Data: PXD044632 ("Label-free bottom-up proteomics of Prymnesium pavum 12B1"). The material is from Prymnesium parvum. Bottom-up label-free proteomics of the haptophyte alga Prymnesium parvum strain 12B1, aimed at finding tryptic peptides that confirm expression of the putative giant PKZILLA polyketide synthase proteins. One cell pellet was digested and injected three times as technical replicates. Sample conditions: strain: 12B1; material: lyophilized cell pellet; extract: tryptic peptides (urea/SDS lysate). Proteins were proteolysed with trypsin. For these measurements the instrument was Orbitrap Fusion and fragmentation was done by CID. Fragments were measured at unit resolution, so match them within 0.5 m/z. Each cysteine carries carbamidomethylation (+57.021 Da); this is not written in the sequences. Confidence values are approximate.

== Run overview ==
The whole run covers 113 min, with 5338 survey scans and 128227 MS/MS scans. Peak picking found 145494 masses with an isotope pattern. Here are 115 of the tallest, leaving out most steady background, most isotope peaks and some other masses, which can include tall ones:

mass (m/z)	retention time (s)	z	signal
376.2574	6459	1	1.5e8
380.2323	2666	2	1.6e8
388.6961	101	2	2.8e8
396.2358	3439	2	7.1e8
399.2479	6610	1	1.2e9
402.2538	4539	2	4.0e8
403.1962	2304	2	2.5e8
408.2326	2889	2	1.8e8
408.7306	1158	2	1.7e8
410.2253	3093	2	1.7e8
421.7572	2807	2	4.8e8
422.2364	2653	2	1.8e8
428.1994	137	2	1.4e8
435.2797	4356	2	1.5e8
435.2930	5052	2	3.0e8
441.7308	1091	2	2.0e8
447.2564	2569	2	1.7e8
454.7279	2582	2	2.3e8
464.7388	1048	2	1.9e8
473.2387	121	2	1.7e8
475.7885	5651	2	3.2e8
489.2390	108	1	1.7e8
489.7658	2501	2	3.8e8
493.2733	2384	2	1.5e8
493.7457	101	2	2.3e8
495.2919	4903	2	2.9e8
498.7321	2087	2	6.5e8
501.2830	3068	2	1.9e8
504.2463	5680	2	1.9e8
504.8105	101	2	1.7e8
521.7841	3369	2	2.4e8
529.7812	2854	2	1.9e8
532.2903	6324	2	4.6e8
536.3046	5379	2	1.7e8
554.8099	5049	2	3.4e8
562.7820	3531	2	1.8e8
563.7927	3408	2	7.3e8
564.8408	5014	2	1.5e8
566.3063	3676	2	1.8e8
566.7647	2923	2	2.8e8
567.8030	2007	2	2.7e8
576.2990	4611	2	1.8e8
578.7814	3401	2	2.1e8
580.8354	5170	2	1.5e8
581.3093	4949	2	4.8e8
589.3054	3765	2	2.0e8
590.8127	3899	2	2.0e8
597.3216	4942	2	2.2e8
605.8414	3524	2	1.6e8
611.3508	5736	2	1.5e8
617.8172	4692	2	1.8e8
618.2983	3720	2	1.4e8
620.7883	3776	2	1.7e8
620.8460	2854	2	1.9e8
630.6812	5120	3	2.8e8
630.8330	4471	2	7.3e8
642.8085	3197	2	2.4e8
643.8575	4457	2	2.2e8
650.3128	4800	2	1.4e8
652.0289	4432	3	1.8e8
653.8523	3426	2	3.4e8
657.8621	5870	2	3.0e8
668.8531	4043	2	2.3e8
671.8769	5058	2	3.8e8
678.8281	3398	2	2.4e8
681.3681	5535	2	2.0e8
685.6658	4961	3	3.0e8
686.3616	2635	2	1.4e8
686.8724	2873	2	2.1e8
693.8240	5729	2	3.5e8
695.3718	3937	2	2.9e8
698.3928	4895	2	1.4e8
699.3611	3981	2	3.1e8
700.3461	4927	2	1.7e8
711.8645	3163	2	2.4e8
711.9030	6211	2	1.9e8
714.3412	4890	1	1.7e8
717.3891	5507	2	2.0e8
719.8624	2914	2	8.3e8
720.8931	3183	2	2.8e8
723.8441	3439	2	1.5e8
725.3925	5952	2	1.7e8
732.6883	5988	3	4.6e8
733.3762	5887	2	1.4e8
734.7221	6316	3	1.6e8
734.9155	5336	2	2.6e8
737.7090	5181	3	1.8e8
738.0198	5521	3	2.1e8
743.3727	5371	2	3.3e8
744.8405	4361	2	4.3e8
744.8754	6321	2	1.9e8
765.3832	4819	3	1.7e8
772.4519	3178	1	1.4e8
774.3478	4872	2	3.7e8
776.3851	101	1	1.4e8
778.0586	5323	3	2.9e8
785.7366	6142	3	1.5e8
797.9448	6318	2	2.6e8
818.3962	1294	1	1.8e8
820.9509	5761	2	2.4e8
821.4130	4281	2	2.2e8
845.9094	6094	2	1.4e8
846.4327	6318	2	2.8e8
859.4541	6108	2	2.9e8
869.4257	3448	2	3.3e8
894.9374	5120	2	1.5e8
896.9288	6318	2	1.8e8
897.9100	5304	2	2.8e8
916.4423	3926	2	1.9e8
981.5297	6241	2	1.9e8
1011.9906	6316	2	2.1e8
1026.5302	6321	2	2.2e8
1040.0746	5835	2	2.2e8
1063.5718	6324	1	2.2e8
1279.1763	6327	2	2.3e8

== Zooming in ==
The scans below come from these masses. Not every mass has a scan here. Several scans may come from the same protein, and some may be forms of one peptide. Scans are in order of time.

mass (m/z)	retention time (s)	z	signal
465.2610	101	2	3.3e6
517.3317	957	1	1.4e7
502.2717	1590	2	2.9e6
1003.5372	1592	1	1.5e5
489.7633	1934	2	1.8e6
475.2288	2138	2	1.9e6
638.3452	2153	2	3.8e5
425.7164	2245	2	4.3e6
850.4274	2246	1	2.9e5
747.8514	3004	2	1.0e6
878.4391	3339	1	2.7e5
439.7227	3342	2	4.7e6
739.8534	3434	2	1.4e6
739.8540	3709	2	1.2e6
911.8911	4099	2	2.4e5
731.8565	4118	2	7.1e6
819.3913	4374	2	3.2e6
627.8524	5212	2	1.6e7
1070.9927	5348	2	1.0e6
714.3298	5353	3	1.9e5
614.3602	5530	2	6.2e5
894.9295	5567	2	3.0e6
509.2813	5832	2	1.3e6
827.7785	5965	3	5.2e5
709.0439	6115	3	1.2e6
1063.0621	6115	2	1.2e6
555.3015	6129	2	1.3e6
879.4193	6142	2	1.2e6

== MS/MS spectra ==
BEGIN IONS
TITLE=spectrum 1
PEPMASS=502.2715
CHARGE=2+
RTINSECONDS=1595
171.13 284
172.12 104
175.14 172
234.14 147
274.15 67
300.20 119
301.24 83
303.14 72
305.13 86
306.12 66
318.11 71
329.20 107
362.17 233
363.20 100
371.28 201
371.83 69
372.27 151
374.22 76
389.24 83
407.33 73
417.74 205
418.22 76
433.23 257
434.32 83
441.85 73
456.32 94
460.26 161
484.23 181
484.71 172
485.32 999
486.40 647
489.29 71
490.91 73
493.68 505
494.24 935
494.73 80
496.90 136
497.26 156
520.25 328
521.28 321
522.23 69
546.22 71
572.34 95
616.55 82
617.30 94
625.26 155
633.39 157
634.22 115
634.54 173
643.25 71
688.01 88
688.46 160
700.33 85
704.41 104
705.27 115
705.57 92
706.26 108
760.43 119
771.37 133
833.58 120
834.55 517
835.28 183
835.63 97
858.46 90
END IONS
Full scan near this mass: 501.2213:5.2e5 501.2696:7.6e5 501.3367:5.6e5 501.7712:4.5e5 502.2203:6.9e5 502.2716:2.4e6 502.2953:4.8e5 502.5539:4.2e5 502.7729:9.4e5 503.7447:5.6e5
Peak assignments: 234.14 [y2], 305.13 [y3], 362.17 [y4], 433.23 [y5], 520.25 [y6], 633.39 [y7], 704.41 [y8], 171.13 [b2], 300.20 [b3], 371.28 [b4], 484.23 [b5], 456.32 [a5], 493.68 [precursor-H2O++], 494.24 [precursor-NH3++], 434.32 [y5 isotope]
Possible sequences:
#1 AVEALSAGASK	near certain
Source protein: Protein kinase domain-containing protein (AB1Y20_006293, A0AB34J465)

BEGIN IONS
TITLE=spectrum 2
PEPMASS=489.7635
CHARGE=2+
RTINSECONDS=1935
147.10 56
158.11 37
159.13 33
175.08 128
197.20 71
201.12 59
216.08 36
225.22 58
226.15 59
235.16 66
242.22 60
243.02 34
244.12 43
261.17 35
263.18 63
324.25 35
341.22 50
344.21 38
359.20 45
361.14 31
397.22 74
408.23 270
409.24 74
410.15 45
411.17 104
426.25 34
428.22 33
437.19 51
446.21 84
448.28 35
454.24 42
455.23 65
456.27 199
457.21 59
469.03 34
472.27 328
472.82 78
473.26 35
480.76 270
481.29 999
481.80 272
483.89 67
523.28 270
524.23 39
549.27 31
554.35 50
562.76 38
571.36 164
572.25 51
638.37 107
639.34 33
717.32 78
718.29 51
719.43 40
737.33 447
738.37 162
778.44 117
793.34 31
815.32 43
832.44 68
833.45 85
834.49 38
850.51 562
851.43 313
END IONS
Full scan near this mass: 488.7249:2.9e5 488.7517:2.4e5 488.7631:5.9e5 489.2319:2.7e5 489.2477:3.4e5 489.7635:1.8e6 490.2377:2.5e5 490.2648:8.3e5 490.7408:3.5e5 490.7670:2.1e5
Peak assignments: 147.10 [y1], 261.17 [y2], 408.23 [y3], 523.28 [y4], 638.37 [y5], 737.33 [y6], 850.51 [y7], 242.22 [b2], 341.22 [b3], 456.27 [b4], 571.36 [b5], 244.12 [y2-NH3], 833.45 [y7-NH3], 225.22 [b2-NH3], 324.25 [b3-NH3], 554.35 [b5-NH3], 815.32 [b7-NH3], 480.76 [precursor-H2O++], 409.24 [y3 isotope], 457.21 [b4 isotope], 524.23 [y4 isotope], 572.25 [b5 isotope], 639.34 [y5 isotope], 738.37 [y6 isotope], 834.49 [y7-NH3 isotope], 851.43 [y7 isotope]
Possible sequences:
#1 KLVDDFNK	near certain
Source protein: Pyruvate phosphate dikinase AMP/ATP-binding domain-containing protein (AB1Y20_016563, A0AB34IA73)

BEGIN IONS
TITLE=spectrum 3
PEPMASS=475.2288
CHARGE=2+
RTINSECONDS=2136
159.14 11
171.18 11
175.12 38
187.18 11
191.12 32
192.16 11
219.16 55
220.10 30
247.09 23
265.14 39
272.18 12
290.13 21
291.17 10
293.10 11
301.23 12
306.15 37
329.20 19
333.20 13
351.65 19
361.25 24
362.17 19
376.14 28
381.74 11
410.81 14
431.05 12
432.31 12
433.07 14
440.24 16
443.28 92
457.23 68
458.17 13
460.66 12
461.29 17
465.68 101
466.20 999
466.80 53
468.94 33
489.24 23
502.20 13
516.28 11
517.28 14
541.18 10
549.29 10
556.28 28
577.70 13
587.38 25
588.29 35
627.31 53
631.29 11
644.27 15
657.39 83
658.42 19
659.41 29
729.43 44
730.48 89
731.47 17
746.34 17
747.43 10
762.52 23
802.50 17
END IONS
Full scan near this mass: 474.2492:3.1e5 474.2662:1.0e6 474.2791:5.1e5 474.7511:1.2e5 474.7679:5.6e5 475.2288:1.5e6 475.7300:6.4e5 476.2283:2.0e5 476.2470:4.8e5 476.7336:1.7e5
Peak assignments: nothing assigned
Possible sequences: no reliable match

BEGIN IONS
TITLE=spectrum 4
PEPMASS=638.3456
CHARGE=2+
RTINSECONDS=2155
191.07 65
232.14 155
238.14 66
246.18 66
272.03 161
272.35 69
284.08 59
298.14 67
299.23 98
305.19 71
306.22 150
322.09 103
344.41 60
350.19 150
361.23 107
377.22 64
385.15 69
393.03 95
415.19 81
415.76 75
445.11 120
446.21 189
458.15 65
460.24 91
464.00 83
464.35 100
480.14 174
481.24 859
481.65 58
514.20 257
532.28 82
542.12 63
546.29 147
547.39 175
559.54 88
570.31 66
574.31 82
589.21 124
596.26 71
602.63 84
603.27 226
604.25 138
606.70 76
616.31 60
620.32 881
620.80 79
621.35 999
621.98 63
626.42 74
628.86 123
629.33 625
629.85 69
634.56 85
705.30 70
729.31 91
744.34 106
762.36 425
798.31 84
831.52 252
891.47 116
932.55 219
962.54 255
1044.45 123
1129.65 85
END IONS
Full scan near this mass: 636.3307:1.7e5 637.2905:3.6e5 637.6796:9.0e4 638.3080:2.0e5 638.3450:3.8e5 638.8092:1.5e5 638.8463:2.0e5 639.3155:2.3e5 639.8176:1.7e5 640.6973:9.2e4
Peak assignments: 246.18 [y2], 446.21 [y4], 559.54 [y5], 744.34 [y7], 831.52 [y8], 932.55 [y9], 445.11 [b5], 532.28 [b6], 589.21 [b7], 1129.65 [b12], 514.20 [b6-H2O], 629.33 [precursor-H2O++]
Possible sequences:
#1 GSAQTSGQLTVVK	near certain
Source protein: GPS domain-containing protein (AB1Y20_008469, A0AB34IT39)

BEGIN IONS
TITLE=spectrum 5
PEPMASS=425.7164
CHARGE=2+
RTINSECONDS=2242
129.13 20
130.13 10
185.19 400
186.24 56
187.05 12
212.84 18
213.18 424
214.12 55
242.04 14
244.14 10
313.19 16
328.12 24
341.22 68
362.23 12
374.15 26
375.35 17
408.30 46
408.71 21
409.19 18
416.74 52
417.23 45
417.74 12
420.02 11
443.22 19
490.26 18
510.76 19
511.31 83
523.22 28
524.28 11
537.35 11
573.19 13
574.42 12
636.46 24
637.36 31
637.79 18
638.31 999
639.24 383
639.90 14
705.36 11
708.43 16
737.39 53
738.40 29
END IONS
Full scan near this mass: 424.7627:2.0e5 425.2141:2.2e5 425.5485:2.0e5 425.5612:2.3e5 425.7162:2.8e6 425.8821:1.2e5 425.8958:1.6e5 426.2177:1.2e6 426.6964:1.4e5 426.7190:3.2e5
Against scan 2, this peptide measures about 128.09 Da lighter. The peaks in common include scan 2's y3, y4, y5 and y6. Moved by the same mass: that scan's b3 to 213.18 (b2 here), b4 to 328.12 (b3 here).
Peak assignments: 408.30 [y3], 523.22 [y4], 638.31 [y5], 737.39 [y6], 213.18 [b2], 328.12 [b3], 185.19 [a2], 416.74 [precursor-H2O++], 524.28 [y4 isotope], 639.24 [y5 isotope], 738.40 [y6 isotope]
Possible sequences:
#1 LVDDFNK	near certain
Source protein: Pyruvate phosphate dikinase AMP/ATP-binding domain-containing protein (AB1Y20_016563, A0AB34IA73)

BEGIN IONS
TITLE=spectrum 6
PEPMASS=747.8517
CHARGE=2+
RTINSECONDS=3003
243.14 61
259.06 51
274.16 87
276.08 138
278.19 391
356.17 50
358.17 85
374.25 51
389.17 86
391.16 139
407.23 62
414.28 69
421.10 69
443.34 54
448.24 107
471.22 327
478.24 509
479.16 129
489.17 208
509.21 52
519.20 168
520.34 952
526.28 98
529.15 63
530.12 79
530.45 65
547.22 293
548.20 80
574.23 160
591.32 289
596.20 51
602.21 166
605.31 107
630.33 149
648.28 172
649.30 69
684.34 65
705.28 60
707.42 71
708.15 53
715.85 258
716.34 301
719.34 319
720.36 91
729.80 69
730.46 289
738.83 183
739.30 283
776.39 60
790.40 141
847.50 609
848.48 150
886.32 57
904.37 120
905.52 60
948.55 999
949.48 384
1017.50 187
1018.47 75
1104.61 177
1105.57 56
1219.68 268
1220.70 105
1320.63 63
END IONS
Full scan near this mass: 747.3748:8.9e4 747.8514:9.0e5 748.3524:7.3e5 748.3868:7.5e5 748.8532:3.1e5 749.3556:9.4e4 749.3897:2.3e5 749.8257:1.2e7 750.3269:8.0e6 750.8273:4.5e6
Peak assignments: 274.16 [y2], 421.10 [y3], 478.24 [y4], 591.32 [y5], 719.34 [y6], 790.40 [y7], 847.50 [y8], 948.55 [y9], 1104.61 [y11], 1219.68 [y12], 276.08 [b2], 391.16 [b3], 448.24 [b4], 547.22 [b5], 648.28 [b6], 705.28 [b7], 776.39 [b8], 904.37 [b9], 1017.50 [b10], 1320.63 [b13], 574.23 [y5-NH3], 259.06 [b2-NH3], 374.25 [b3-NH3], 529.15 [b5-H2O], 530.12 [b5-NH3], 630.33 [b6-H2O], 886.32 [b9-H2O], 519.20 [a5], 738.83 [precursor-H2O++], 479.16 [y4 isotope], 548.20 [b5 isotope], 649.30 [b6 isotope], 720.36 [y6 isotope], 848.48 [y8 isotope], 905.52 [b9 isotope], 949.48 [y9 isotope], 1018.47 [b10 isotope], 1105.57 [y11 isotope], 1220.70 [y12 isotope]
Possible sequences:
#1 M[Oxidation]QDGVTGAQLGM[Oxidation]VR	near certain
Source protein: Pyruvate phosphate dikinase AMP/ATP-binding domain-containing protein (AB1Y20_016563, A0AB34IA73)

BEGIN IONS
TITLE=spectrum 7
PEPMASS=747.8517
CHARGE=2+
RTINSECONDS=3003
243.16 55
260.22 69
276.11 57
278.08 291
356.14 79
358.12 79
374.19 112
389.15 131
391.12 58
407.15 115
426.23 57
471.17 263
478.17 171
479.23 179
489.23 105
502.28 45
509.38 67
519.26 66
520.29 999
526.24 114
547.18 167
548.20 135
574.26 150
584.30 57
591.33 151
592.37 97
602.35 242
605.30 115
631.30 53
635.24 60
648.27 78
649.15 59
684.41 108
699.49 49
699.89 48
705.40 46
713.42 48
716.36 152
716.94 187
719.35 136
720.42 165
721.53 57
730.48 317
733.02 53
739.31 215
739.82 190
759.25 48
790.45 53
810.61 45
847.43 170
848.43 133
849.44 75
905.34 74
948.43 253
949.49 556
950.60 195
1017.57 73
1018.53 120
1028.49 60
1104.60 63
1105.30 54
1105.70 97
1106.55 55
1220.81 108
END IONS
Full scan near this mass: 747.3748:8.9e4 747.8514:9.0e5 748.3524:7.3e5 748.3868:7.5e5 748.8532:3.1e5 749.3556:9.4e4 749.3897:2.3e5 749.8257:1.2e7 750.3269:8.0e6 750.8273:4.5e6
Same precursor as scan 6 and at about the same time. The peaks in common include scan 6's b10, y4, y5, y6, y7, y8, y9 and y11.
Peak assignments: 478.17 [y4], 591.33 [y5], 719.35 [y6], 790.45 [y7], 847.43 [y8], 948.43 [y9], 1104.60 [y11], 276.11 [b2], 391.12 [b3], 547.18 [b5], 648.27 [b6], 705.40 [b7], 1017.57 [b10], 574.26 [y5-NH3], 374.19 [b3-NH3], 631.30 [b6-NH3], 759.25 [b8-NH3], 519.26 [a5]
Possible sequences:
#1 M[Oxidation]QDGVTGAQLGM[Oxidation]VR	near certain
Source protein: Pyruvate phosphate dikinase AMP/ATP-binding domain-containing protein (AB1Y20_016563, A0AB34IA73)

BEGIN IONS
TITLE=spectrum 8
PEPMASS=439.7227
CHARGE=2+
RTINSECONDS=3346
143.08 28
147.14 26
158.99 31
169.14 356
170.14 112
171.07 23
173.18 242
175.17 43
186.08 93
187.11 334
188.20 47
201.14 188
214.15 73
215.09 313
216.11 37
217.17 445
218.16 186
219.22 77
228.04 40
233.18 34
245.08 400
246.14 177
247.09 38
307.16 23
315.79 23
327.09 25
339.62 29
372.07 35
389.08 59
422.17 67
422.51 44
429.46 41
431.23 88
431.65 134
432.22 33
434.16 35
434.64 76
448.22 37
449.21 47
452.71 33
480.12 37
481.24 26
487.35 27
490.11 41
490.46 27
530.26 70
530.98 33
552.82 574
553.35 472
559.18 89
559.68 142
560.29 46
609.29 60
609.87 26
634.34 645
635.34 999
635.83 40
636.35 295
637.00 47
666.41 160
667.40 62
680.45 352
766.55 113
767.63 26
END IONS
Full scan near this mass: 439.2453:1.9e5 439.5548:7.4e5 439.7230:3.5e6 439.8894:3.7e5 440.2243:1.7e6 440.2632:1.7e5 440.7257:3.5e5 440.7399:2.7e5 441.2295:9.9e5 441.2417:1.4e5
Peak assignments: 147.14 [y1], 218.16 [y2], 448.22 [y4], 634.34 [y5], 245.08 [b2], 431.23 [b3], 560.29 [b4], 201.14 [y2-NH3], 217.17 [a2]
Possible sequences:
#1 LMWETAK	very likely
Source protein: Pyruvate phosphate dikinase AMP/ATP-binding domain-containing protein (AB1Y20_016563, A0AB34IA73)

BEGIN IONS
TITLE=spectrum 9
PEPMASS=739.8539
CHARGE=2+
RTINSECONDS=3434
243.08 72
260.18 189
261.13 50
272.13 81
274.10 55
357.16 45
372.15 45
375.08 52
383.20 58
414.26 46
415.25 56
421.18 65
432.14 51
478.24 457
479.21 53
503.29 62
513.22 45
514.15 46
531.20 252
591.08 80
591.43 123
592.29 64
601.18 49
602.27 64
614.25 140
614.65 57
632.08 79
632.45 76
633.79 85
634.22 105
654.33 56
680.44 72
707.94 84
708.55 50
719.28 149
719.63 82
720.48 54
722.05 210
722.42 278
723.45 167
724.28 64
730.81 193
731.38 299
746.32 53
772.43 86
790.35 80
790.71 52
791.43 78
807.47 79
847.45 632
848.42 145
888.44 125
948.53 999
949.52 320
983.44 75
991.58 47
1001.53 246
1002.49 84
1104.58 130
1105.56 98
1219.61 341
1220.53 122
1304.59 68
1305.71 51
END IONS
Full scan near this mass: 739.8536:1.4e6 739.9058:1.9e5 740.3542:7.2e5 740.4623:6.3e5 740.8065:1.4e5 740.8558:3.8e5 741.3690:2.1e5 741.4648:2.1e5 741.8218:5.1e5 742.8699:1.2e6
Relative to scan 6, the neutral mass is about 16.00 Da lighter. The peaks in common include that scan's y4, y5, y6, y7, y8, y9, y11 and y12. Shifted by that mass: scan 6's b2 to 260.18, b3 to 375.08, b4 to 432.14, b5 to 531.20, b9 to 888.44.
Peak assignments: 274.10 [y2], 421.18 [y3], 478.24 [y4], 591.43 [y5], 719.28 [y6], 790.35 [y7], 847.45 [y8], 948.53 [y9], 1104.58 [y11], 1219.61 [y12], 260.18 [b2], 375.08 [b3], 432.14 [b4], 531.20 [b5], 888.44 [b9], 1001.53 [b10], 1304.59 [b13], 772.43 [y7-H2O], 243.08 [b2-NH3], 357.16 [b3-H2O], 414.26 [b4-H2O], 513.22 [b5-H2O], 514.15 [b5-NH3], 614.25 [b6-H2O], 983.44 [b10-H2O], 503.29 [a5], 730.81 [precursor-H2O++], 479.21 [y4 isotope], 848.42 [y8 isotope], 949.52 [y9 isotope], 1002.49 [b10 isotope], 1105.56 [y11 isotope], 1220.53 [y12 isotope], 1305.71 [b13 isotope]
Possible sequences:
#1 MQDGVTGAQLGM[Oxidation]VR	near certain
Source protein: Pyruvate phosphate dikinase AMP/ATP-binding domain-containing protein (AB1Y20_016563, A0AB34IA73)

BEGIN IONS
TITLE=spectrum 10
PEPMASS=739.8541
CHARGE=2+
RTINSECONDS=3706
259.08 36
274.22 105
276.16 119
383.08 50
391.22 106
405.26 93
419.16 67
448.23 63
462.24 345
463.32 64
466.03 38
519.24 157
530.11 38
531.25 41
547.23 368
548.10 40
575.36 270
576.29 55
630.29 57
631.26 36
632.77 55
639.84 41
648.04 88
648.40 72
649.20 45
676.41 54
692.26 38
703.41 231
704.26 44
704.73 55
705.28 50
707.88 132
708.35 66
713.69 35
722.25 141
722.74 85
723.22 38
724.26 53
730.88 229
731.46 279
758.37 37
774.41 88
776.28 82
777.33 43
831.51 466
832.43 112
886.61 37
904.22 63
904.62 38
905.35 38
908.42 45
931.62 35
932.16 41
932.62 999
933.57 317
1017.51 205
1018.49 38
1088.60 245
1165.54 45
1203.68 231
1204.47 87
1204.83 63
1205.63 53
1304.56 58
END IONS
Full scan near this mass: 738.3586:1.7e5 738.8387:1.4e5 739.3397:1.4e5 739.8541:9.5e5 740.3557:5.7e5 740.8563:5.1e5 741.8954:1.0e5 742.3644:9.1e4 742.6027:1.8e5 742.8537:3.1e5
Compared with scan 6, this peptide measures about 16.00 Da lighter. Recurring here: scan 6's b3, b4, b5, b6, b7, b8, b10 and y2. Moved by the same mass: that scan's b13 to 1304.56, y3 to 405.26, y4 to 462.24, y5 to 575.36, y6 to 703.41.
Peak assignments: 274.22 [y2], 405.26 [y3], 462.24 [y4], 575.36 [y5], 703.41 [y6], 774.41 [y7], 831.51 [y8], 932.62 [y9], 1088.60 [y11], 1203.68 [y12], 276.16 [b2], 391.22 [b3], 448.23 [b4], 547.23 [b5], 648.40 [b6], 705.28 [b7], 776.28 [b8], 1017.51 [b10], 1304.56 [b13], 259.08 [b2-NH3], 630.29 [b6-H2O], 758.37 [b8-H2O], 519.24 [a5], 730.88 [precursor-H2O++], 463.32 [y4 isotope], 548.10 [b5 isotope], 576.29 [y5 isotope], 704.26 [y6 isotope], 777.33 [b8 isotope], 832.43 [y8 isotope], 933.57 [y9 isotope], 1018.49 [b10 isotope]
Possible sequences:
#1 M[Oxidation]QDGVTGAQLGMVR	near certain
Source protein: Pyruvate phosphate dikinase AMP/ATP-binding domain-containing protein (AB1Y20_016563, A0AB34IA73)

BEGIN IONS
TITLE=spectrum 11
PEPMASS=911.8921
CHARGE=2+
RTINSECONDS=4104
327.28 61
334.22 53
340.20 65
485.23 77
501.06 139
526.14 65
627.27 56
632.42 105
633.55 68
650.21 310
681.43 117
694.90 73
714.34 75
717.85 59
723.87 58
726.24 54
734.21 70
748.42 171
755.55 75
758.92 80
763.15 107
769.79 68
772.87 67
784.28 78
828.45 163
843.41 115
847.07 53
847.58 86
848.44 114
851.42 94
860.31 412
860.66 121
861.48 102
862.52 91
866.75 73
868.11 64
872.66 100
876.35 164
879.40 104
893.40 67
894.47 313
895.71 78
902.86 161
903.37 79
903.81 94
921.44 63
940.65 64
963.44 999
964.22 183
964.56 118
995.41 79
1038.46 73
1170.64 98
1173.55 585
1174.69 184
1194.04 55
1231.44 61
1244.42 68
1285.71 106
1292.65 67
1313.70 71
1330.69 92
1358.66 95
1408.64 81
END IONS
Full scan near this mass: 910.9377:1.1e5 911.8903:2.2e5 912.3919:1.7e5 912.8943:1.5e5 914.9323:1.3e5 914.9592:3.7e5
Peak assignments: 963.44 [y9], 1173.55 [y11], 1358.66 [y14], 334.22 [b3], 650.21 [b7], 860.31 [b9], 848.44 [y8-H2O], 632.42 [b7-H2O], 902.86 [precursor-H2O++], 1174.69 [y11 isotope]
Possible sequences:
#1 FADMGGAPIPSGCASDNR	very likely
Source protein: GPS domain-containing protein (AB1Y20_008469, A0AB34IT39)

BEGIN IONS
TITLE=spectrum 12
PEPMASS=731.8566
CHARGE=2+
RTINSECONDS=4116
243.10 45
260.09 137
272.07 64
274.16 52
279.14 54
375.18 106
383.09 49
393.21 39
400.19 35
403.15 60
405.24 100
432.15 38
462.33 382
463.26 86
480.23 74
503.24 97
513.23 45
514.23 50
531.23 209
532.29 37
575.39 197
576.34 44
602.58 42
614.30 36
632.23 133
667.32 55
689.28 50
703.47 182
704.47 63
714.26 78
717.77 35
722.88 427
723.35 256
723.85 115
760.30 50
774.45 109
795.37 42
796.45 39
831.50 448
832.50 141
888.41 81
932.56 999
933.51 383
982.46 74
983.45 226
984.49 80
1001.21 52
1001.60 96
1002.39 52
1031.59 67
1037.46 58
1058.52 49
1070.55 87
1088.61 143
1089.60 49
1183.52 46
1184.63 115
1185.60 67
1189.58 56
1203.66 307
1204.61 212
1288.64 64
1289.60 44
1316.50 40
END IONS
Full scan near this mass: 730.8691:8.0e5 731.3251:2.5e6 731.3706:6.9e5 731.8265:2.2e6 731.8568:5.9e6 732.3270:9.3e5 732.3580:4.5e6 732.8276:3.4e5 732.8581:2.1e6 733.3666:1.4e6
Relative to scan 9, this peptide measures about 15.99 Da lighter. The peaks in common include that scan's b2, b3, b4, b5, b9, b10 and y2. Moved by the same mass: that scan's b13 to 1288.64, y3 to 405.24, y4 to 462.33, y5 to 575.39, y6 to 703.47.
Peak assignments: 274.16 [y2], 405.24 [y3], 462.33 [y4], 575.39 [y5], 703.47 [y6], 774.45 [y7], 831.50 [y8], 932.56 [y9], 1031.59 [y10], 1088.61 [y11], 1203.66 [y12], 602.58 [y12++], 260.09 [b2], 375.18 [b3], 432.15 [b4], 531.23 [b5], 632.23 [b6], 689.28 [b7], 760.30 [b8], 888.41 [b9], 1001.60 [b10], 1058.52 [b11], 1189.58 [b12], 1288.64 [b13], 1070.55 [y11-H2O], 243.10 [b2-NH3], 513.23 [b5-H2O], 514.23 [b5-NH3], 614.30 [b6-H2O], 983.45 [b10-H2O], 503.24 [a5], 722.88 [precursor-H2O++], 463.26 [y4 isotope], 532.29 [b5 isotope], 576.34 [y5 isotope], 704.47 [y6 isotope], 832.50 [y8 isotope], 933.51 [y9 isotope], 1089.60 [y11 isotope], 1204.61 [y12 isotope], 1289.60 [b13 isotope]
Possible sequences:
#1 MQDGVTGAQLGMVR	near certain
Source protein: Pyruvate phosphate dikinase AMP/ATP-binding domain-containing protein (AB1Y20_016563, A0AB34IA73)

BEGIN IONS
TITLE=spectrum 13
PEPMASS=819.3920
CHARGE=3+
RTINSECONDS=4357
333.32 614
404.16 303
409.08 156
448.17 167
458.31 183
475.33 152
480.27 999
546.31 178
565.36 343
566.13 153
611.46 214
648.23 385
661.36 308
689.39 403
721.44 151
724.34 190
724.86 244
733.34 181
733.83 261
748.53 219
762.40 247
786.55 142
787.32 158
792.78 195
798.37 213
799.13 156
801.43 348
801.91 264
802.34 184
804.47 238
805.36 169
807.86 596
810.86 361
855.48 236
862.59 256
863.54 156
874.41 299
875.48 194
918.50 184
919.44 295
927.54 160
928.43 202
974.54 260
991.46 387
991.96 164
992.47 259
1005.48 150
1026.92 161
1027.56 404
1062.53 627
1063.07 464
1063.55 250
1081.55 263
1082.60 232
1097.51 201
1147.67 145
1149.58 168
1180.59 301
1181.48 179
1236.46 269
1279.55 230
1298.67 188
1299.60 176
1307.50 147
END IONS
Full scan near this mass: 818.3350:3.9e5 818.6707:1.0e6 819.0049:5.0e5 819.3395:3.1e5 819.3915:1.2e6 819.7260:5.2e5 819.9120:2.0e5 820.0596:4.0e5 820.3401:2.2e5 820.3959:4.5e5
Peak assignments: 333.32 [y3], 404.16 [y4], 475.33 [y5], 546.31 [y6], 661.36 [y7], 748.53 [y8], 862.59 [y9], 991.46 [y10], 1062.53 [y11], 1149.58 [y12], 1236.46 [y13], 565.36 [b5], 874.41 [b8], 1005.48 [b9], 1307.50 [b12], 733.83 [b14++], 798.37 [b15++], 1026.92 [b20++], 458.31 [y5-NH3], 974.54 [y10-NH3], 863.54 [y9 isotope], 875.48 [b8 isotope]
Possible sequences:
#1 HNAELPVLMQSSSAENSDAAASVK	near certain
Source protein: Pyruvate phosphate dikinase AMP/ATP-binding domain-containing protein (AB1Y20_016563, A0AB34IA73)

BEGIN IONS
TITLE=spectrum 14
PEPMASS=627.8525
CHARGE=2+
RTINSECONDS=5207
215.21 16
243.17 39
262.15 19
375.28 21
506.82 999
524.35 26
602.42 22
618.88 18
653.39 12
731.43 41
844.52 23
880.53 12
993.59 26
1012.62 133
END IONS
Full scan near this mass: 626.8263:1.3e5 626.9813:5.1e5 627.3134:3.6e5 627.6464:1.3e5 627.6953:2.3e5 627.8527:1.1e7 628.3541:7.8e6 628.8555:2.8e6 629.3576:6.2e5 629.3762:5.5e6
Peak assignments: 262.15 [y2], 375.28 [y3], 602.42 [y5], 731.43 [y6], 844.52 [y7], 1012.62 [y9], 506.82 [y9++], 243.17 [b2], 524.35 [b5], 653.39 [b6], 880.53 [b8], 993.59 [b9], 215.21 [a2]
Possible sequences:
#1 LEPALENIISR	near certain
Source protein: Pyruvate phosphate dikinase AMP/ATP-binding domain-containing protein (AB1Y20_016563, A0AB34IA73)

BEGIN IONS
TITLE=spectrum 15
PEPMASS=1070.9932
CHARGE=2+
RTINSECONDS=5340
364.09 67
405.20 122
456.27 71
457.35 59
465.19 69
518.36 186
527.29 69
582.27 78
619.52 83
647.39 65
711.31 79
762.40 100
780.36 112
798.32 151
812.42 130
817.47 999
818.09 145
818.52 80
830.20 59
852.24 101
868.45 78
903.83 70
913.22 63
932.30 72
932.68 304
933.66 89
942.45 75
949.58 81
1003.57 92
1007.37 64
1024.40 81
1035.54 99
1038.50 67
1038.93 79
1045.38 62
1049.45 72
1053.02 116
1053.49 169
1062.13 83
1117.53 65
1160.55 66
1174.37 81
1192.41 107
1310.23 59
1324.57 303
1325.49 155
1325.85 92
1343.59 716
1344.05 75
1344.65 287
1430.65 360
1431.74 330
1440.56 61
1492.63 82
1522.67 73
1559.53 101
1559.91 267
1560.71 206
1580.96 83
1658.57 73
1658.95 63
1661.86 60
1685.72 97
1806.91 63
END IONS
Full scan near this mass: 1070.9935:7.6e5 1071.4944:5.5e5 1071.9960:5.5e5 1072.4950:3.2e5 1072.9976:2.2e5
Peak assignments: 405.20 [y3], 518.36 [y4], 619.52 [y5], 817.47 [y7], 932.68 [y8], 1003.57 [y9], 1117.53 [y10], 1343.59 [y12], 1430.65 [y13], 1559.91 [y14], 1658.95 [y15], 830.20 [y15++], 582.27 [b5], 711.31 [b6], 798.32 [b7], 1024.40 [b9], 1324.57 [b12], 1522.67 [b14], 465.19 [b4-H2O], 780.36 [b7-H2O], 1007.37 [b9-NH3], 1192.41 [b11-NH3], 1062.13 [precursor-H2O++], 933.66 [y8 isotope], 1325.49 [b12 isotope], 1431.74 [y13 isotope], 1560.71 [y14 isotope]
Possible sequences:
#1 M[Oxidation]TSFVESPENADPTTLMVR	near certain
Source protein: Pyruvate phosphate dikinase AMP/ATP-binding domain-containing protein (AB1Y20_016563, A0AB34IA73)

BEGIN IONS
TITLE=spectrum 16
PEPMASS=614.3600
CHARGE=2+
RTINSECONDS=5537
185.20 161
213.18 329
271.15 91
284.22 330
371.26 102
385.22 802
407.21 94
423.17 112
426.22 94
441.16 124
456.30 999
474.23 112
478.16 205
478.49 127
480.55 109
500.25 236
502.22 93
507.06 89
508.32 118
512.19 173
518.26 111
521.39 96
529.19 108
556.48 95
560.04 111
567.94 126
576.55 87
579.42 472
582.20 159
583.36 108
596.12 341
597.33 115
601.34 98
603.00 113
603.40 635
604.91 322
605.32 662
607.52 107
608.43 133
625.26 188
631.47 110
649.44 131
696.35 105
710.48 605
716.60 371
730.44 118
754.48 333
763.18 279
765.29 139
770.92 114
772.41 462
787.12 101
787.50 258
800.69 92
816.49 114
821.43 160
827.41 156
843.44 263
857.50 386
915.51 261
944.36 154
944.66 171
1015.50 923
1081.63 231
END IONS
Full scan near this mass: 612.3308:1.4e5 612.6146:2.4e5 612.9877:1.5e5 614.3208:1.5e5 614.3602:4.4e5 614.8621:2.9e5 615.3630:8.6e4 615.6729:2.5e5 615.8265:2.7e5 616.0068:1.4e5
Peak assignments: 385.22 [y3], 456.30 [y4], 603.40 [y5], 716.60 [y6], 787.50 [y7], 915.51 [y9], 441.16 [b6], 512.19 [b7], 625.26 [b8], 772.41 [b9], 843.44 [b10], 271.15 [y2-NH3], 423.17 [b6-H2O], 754.48 [b9-H2O], 605.32 [precursor-H2O++]
Possible sequences:
#1 LGAAGAALFAPLR	near certain
Source protein: Mono(ADP-ribosyl)transferase (AB1Y20_022418, A0AB34JHW2)

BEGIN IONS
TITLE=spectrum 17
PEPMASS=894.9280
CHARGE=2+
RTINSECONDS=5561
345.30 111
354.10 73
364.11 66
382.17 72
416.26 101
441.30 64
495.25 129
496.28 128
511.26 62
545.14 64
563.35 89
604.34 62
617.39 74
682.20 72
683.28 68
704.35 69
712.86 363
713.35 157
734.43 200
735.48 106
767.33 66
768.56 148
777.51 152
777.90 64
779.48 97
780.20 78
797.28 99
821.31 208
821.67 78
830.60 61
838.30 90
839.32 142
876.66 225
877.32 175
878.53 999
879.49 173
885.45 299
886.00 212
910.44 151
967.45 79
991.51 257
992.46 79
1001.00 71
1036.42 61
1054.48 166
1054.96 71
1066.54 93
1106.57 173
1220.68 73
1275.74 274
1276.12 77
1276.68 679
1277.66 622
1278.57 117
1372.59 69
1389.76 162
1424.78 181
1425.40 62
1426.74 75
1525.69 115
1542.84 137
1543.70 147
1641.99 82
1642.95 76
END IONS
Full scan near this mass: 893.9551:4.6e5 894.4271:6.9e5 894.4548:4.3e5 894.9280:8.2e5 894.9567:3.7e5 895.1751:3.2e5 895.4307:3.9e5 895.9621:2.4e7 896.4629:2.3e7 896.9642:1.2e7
Peak assignments: 345.30 [y3], 416.26 [y4], 563.35 [y5], 734.43 [y7], 878.53 [y9], 991.51 [y10], 1106.57 [y11], 1220.68 [y12], 1277.66 [y13], 1424.78 [y14], 712.86 [y14++], 777.51 [y15++], 364.11 [b3], 511.26 [b4], 682.20 [b6], 797.28 [b7], 910.44 [b8], 967.45 [b9], 1054.48 [b10], 1372.59 [b13], 1542.84 [b15], 768.56 [y15-H2O++], 780.20 [b7-NH3], 1036.42 [b10-H2O], 1426.74 [b14-NH3], 1525.69 [b15-NH3], 885.45 [precursor-H2O++], 735.48 [y7 isotope], 879.49 [y9 isotope], 992.46 [y10 isotope], 1278.57 [y13 isotope], 1543.70 [b15 isotope]
Possible sequences:
#1 AYEFGNDLGSGNFAVVK at M+1	near certain
Source protein: Protein kinase domain-containing protein (AB1Y20_006293, A0AB34J465)

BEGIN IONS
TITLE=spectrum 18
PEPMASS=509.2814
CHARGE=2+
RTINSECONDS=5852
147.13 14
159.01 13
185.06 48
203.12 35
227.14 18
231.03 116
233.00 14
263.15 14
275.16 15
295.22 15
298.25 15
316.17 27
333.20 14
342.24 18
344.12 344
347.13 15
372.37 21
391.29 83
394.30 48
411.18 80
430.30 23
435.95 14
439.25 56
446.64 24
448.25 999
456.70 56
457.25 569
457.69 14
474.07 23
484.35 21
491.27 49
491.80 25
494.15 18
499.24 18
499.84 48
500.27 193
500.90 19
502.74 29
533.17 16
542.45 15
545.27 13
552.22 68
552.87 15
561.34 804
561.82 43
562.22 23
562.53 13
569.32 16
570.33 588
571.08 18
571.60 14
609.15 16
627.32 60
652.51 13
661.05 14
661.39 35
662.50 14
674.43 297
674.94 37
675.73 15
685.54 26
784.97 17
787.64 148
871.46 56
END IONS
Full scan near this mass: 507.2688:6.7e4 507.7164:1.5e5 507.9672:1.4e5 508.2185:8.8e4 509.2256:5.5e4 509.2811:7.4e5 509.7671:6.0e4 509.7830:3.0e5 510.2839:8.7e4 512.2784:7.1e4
Peak assignments: 391.29 [y3], 448.25 [y4], 561.34 [y5], 674.43 [y6], 787.64 [y7], 394.30 [y7++], 231.03 [b2], 344.12 [b3], 457.25 [b4], 570.33 [b5], 627.32 [b6], 871.46 [b8], 430.30 [y4-H2O], 439.25 [b4-H2O], 552.22 [b5-H2O], 203.12 [a2], 316.17 [a3], 500.27 [precursor-H2O++]
Possible sequences:
#1 DDLLLGPFK	near certain
Source protein: Pyruvate phosphate dikinase AMP/ATP-binding domain-containing protein (AB1Y20_016563, A0AB34IA73)

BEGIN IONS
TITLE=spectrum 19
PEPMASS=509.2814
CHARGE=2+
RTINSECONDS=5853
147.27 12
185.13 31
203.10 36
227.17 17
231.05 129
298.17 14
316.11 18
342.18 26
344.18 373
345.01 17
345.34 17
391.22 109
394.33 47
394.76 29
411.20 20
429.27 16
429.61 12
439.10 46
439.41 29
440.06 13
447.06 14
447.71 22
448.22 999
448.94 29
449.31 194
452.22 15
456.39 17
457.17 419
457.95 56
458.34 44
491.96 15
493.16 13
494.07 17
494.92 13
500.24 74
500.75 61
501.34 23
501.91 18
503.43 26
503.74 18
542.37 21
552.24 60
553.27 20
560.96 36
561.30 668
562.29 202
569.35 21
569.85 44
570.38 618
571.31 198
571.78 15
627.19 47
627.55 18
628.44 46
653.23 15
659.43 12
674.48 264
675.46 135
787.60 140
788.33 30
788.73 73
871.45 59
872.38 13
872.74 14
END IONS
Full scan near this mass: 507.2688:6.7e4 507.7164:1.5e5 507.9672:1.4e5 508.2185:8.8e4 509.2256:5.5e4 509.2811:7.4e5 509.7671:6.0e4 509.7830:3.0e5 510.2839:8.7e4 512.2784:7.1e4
Same precursor as scan 18 and at about the same time. The peaks in common include scan 18's b6, b8, y3, y4, y5, y6, y7 and y7++.
Peak assignments: 391.22 [y3], 448.22 [y4], 561.30 [y5], 674.48 [y6], 787.60 [y7], 394.33 [y7++], 231.05 [b2], 344.18 [b3], 457.17 [b4], 570.38 [b5], 627.19 [b6], 871.45 [b8], 552.24 [b5-H2O], 203.10 [a2], 542.37 [a5], 500.24 [precursor-H2O++], 553.27 [b5-H2O isotope], 562.29 [y5 isotope], 571.31 [b5 isotope], 675.46 [y6 isotope], 872.38 [b8 isotope]
Possible sequences:
#1 DDLLLGPFK	near certain
Source protein: Pyruvate phosphate dikinase AMP/ATP-binding domain-containing protein (AB1Y20_016563, A0AB34IA73)

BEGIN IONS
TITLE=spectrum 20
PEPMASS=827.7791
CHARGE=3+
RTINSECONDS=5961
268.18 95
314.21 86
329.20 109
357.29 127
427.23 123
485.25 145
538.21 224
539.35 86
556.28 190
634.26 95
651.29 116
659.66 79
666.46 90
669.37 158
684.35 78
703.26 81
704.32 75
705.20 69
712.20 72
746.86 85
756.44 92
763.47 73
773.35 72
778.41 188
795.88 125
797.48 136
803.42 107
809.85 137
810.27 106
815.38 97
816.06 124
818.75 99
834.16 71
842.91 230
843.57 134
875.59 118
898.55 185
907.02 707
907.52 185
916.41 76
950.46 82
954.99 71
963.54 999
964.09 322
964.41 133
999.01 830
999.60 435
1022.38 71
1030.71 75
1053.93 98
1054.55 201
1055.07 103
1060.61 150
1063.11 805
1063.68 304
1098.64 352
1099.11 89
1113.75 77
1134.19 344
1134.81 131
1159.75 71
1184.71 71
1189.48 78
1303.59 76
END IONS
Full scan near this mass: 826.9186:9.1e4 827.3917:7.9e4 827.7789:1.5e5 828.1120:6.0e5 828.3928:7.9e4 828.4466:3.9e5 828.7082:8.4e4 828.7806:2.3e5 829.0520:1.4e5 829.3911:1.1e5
Peak assignments: 875.59 [y8], 1060.61 [y10], 778.41 [y14++], 842.91 [y15++], 907.02 [y16++], 963.54 [y17++], 999.01 [y18++], 666.46 [y18+++], 1063.11 [y19++], 1098.64 [y20++], 1134.19 [y21++], 756.44 [y21+++], 1184.71 [y22++], 357.29 [b4], 485.25 [b5], 556.28 [b6], 669.37 [b7], 797.48 [b8], 834.16 [y15-H2O++], 268.18 [b3-H2O], 538.21 [b6-H2O], 651.29 [b7-H2O], 329.20 [a4], 1053.93 [b20++ or y19-H2O++], 539.35 [b6-H2O isotope]
Possible sequences:
#1 LTAAQALQEPWIVGQGTDVKLDK	near certain
Source protein: Protein kinase domain-containing protein (AB1Y20_006293, A0AB34J465)

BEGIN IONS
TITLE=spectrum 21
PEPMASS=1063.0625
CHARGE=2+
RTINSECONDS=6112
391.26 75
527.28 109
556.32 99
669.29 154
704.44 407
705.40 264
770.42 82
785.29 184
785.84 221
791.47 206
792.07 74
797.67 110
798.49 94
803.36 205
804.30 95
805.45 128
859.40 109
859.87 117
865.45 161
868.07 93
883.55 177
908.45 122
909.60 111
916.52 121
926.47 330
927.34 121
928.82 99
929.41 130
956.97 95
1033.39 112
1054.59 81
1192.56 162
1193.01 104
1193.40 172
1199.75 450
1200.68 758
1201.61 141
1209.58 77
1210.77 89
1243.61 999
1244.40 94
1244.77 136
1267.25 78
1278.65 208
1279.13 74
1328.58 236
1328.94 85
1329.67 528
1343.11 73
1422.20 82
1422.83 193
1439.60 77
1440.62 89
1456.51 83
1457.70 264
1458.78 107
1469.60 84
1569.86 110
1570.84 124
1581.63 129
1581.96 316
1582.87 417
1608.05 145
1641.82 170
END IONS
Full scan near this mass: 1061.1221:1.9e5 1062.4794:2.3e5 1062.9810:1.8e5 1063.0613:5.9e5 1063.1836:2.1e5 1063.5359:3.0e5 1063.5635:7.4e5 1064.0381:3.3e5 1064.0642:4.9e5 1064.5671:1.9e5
Relative to scan 20, the neutral mass is about 356.21 Da lighter. Shared peaks include scan 20's b6 and b7. Moved by the same mass: scan 20's y10 to 704.44 (y7 here).
Peak assignments: 704.44 [y7], 803.36 [y8], 916.52 [y9], 1199.75 [y11], 1328.58 [y12], 1456.51 [y13], 1569.86 [y14], 556.32 [b6], 669.29 [b7], 926.47 [b9], 1209.58 [b11], 1439.60 [y13-NH3], 908.45 [b9-H2O], 1192.56 [b11-NH3], 785.29 [y8-H2O or y14++], 804.30 [y8 isotope], 927.34 [b9 isotope], 1570.84 [y14 isotope]
Possible sequences:
#1 LTAAQALQEPWIVGQGTDVK	very likely
Source protein: Protein kinase domain-containing protein (AB1Y20_006293, A0AB34J465)

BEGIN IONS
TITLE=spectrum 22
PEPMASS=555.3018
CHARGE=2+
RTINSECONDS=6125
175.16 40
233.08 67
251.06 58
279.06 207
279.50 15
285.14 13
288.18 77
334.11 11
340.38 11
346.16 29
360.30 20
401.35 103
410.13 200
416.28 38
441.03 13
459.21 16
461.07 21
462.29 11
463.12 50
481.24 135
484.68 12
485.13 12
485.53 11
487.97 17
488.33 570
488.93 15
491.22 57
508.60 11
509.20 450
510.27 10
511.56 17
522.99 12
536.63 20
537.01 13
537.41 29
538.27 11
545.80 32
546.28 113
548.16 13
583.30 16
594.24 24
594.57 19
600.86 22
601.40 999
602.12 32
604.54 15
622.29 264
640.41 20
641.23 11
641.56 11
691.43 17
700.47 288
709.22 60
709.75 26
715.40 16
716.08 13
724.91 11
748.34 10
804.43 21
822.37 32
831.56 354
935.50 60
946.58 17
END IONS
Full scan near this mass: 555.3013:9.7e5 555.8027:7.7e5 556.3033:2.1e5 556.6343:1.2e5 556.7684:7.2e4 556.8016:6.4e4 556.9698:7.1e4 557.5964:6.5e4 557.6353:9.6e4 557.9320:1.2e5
Peak assignments: 175.16 [y1], 288.18 [y2], 401.35 [y3], 488.33 [y4], 601.40 [y5], 700.47 [y6], 831.56 [y7], 416.28 [y7++], 279.06 [b2], 410.13 [b3], 509.20 [b4], 622.29 [b5], 709.22 [b6], 822.37 [b7], 935.50 [b8], 491.22 [b4-H2O], 804.43 [b7-H2O], 251.06 [a2], 481.24 [a4], 594.24 [a5], 546.28 [precursor-H2O++], 510.27 [b4 isotope]
Possible sequences:
#1 YDMVISLLR	near certain
Source protein: Pyruvate phosphate dikinase AMP/ATP-binding domain-containing protein (AB1Y20_016563, A0AB34IA73)

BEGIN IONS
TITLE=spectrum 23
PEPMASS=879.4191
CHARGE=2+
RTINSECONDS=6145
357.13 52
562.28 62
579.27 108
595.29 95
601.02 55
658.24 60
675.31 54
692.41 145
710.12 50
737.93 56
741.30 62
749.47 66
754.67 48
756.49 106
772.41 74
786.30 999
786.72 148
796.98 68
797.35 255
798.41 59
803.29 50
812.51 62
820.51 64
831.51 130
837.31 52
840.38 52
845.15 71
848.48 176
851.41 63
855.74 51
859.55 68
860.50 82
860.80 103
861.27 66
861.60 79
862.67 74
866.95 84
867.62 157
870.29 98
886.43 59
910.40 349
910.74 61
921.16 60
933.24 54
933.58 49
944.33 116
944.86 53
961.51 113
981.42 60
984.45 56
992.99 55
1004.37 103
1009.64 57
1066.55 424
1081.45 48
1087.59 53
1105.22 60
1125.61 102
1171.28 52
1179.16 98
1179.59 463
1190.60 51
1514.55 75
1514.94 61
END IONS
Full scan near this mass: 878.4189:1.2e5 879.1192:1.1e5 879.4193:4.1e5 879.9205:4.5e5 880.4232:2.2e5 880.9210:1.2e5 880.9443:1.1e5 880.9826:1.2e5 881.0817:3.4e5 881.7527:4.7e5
Peak assignments: 595.29 [y5], 797.35 [y7], 910.40 [y8], 1009.64 [y9], 1066.55 [y10], 1179.59 [y11], 579.27 [b5], 692.41 [b6], 749.47 [b7], 848.48 [b8], 961.51 [b9], 1514.55 [b14], 562.28 [b5-NH3], 675.31 [b6-NH3], 831.51 [b8-NH3], 820.51 [a8], 933.58 [a9], 870.29 [precursor-H2O++], 798.41 [y7 isotope]
Possible sequences:
#1 YSDNVLGVISDM[Oxidation]GFPK	near certain
Source protein: Pyruvate phosphate dikinase AMP/ATP-binding domain-containing protein (AB1Y20_016563, A0AB34IA73)

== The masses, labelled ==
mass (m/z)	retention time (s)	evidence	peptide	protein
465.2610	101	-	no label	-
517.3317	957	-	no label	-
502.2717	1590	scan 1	AVEALSAGASK	Protein kinase domain-containing protein (A0AB34J465)
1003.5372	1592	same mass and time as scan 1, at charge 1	AVEALSAGASK	Protein kinase domain-containing protein (A0AB34J465)
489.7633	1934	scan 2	KLVDDFNK	Pyruvate phosphate dikinase AMP/ATP-binding domain-containing protein (A0AB34IA73)
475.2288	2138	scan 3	no label	-
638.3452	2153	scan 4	GSAQTSGQLTVVK	GPS domain-containing protein (A0AB34IT39)
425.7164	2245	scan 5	LVDDFNK	Pyruvate phosphate dikinase AMP/ATP-binding domain-containing protein (A0AB34IA73)
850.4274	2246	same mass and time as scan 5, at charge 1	LVDDFNK	Pyruvate phosphate dikinase AMP/ATP-binding domain-containing protein (A0AB34IA73)
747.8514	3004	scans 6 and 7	M[Oxidation]QDGVTGAQLGM[Oxidation]VR	Pyruvate phosphate dikinase AMP/ATP-binding domain-containing protein (A0AB34IA73)
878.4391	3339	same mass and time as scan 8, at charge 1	LMWETAK	Pyruvate phosphate dikinase AMP/ATP-binding domain-containing protein (A0AB34IA73)
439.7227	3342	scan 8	LMWETAK	Pyruvate phosphate dikinase AMP/ATP-binding domain-containing protein (A0AB34IA73)
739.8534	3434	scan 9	MQDGVTGAQLGM[Oxidation]VR	Pyruvate phosphate dikinase AMP/ATP-binding domain-containing protein (A0AB34IA73)
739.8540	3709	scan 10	M[Oxidation]QDGVTGAQLGMVR	Pyruvate phosphate dikinase AMP/ATP-binding domain-containing protein (A0AB34IA73)
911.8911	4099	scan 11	FADMGGAPIPSGCASDNR	GPS domain-containing protein (A0AB34IT39)
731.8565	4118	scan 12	MQDGVTGAQLGMVR	Pyruvate phosphate dikinase AMP/ATP-binding domain-containing protein (A0AB34IA73)
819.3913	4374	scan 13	HNAELPVLMQSSSAENSDAAASVK	Pyruvate phosphate dikinase AMP/ATP-binding domain-containing protein (A0AB34IA73)
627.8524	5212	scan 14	LEPALENIISR	Pyruvate phosphate dikinase AMP/ATP-binding domain-containing protein (A0AB34IA73)
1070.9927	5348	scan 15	M[Oxidation]TSFVESPENADPTTLMVR	Pyruvate phosphate dikinase AMP/ATP-binding domain-containing protein (A0AB34IA73)
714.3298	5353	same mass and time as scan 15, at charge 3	M[Oxidation]TSFVESPENADPTTLMVR	Pyruvate phosphate dikinase AMP/ATP-binding domain-containing protein (A0AB34IA73)
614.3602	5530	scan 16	LGAAGAALFAPLR	Mono(ADP-ribosyl)transferase (A0AB34JHW2)
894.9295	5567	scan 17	AYEFGNDLGSGNFAVVK at M+1	Protein kinase domain-containing protein (A0AB34J465)
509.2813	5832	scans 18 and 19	DDLLLGPFK	Pyruvate phosphate dikinase AMP/ATP-binding domain-containing protein (A0AB34IA73)
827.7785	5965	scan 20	LTAAQALQEPWIVGQGTDVKLDK	Protein kinase domain-containing protein (A0AB34J465)
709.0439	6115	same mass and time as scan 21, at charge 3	LTAAQALQEPWIVGQGTDVK	Protein kinase domain-containing protein (A0AB34J465)
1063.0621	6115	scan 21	LTAAQALQEPWIVGQGTDVK	Protein kinase domain-containing protein (A0AB34J465)
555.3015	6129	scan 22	YDMVISLLR	Pyruvate phosphate dikinase AMP/ATP-binding domain-containing protein (A0AB34IA73)
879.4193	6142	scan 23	YSDNVLGVISDM[Oxidation]GFPK	Pyruvate phosphate dikinase AMP/ATP-binding domain-containing protein (A0AB34IA73)

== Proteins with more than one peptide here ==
- Scans 1, 17, 20 and 21: 4 peptides of Protein kinase domain-containing protein (AB1Y20_006293, A0AB34J465). These scans cover residues 22-38, 239-261 and 291-301 of its 301 residues.
- Scans 2, 5, 6, 7, 8, 9, 10, 12, 13, 14, 15, 18, 19, 22 and 23: 10 peptides of Pyruvate phosphate dikinase AMP/ATP-binding domain-containing protein (AB1Y20_016563, A0AB34IA73). These scans cover residues 36-46, 63-70, 134-142, 191-197, 315-330, 349-372, 396-418 and 496-514 of its 1113 residues.
- Scans 4 and 11: 2 peptides of GPS domain-containing protein (AB1Y20_008469, A0AB34IT39). These scans cover residues 554-566 and 686-703 of its 1865 residues.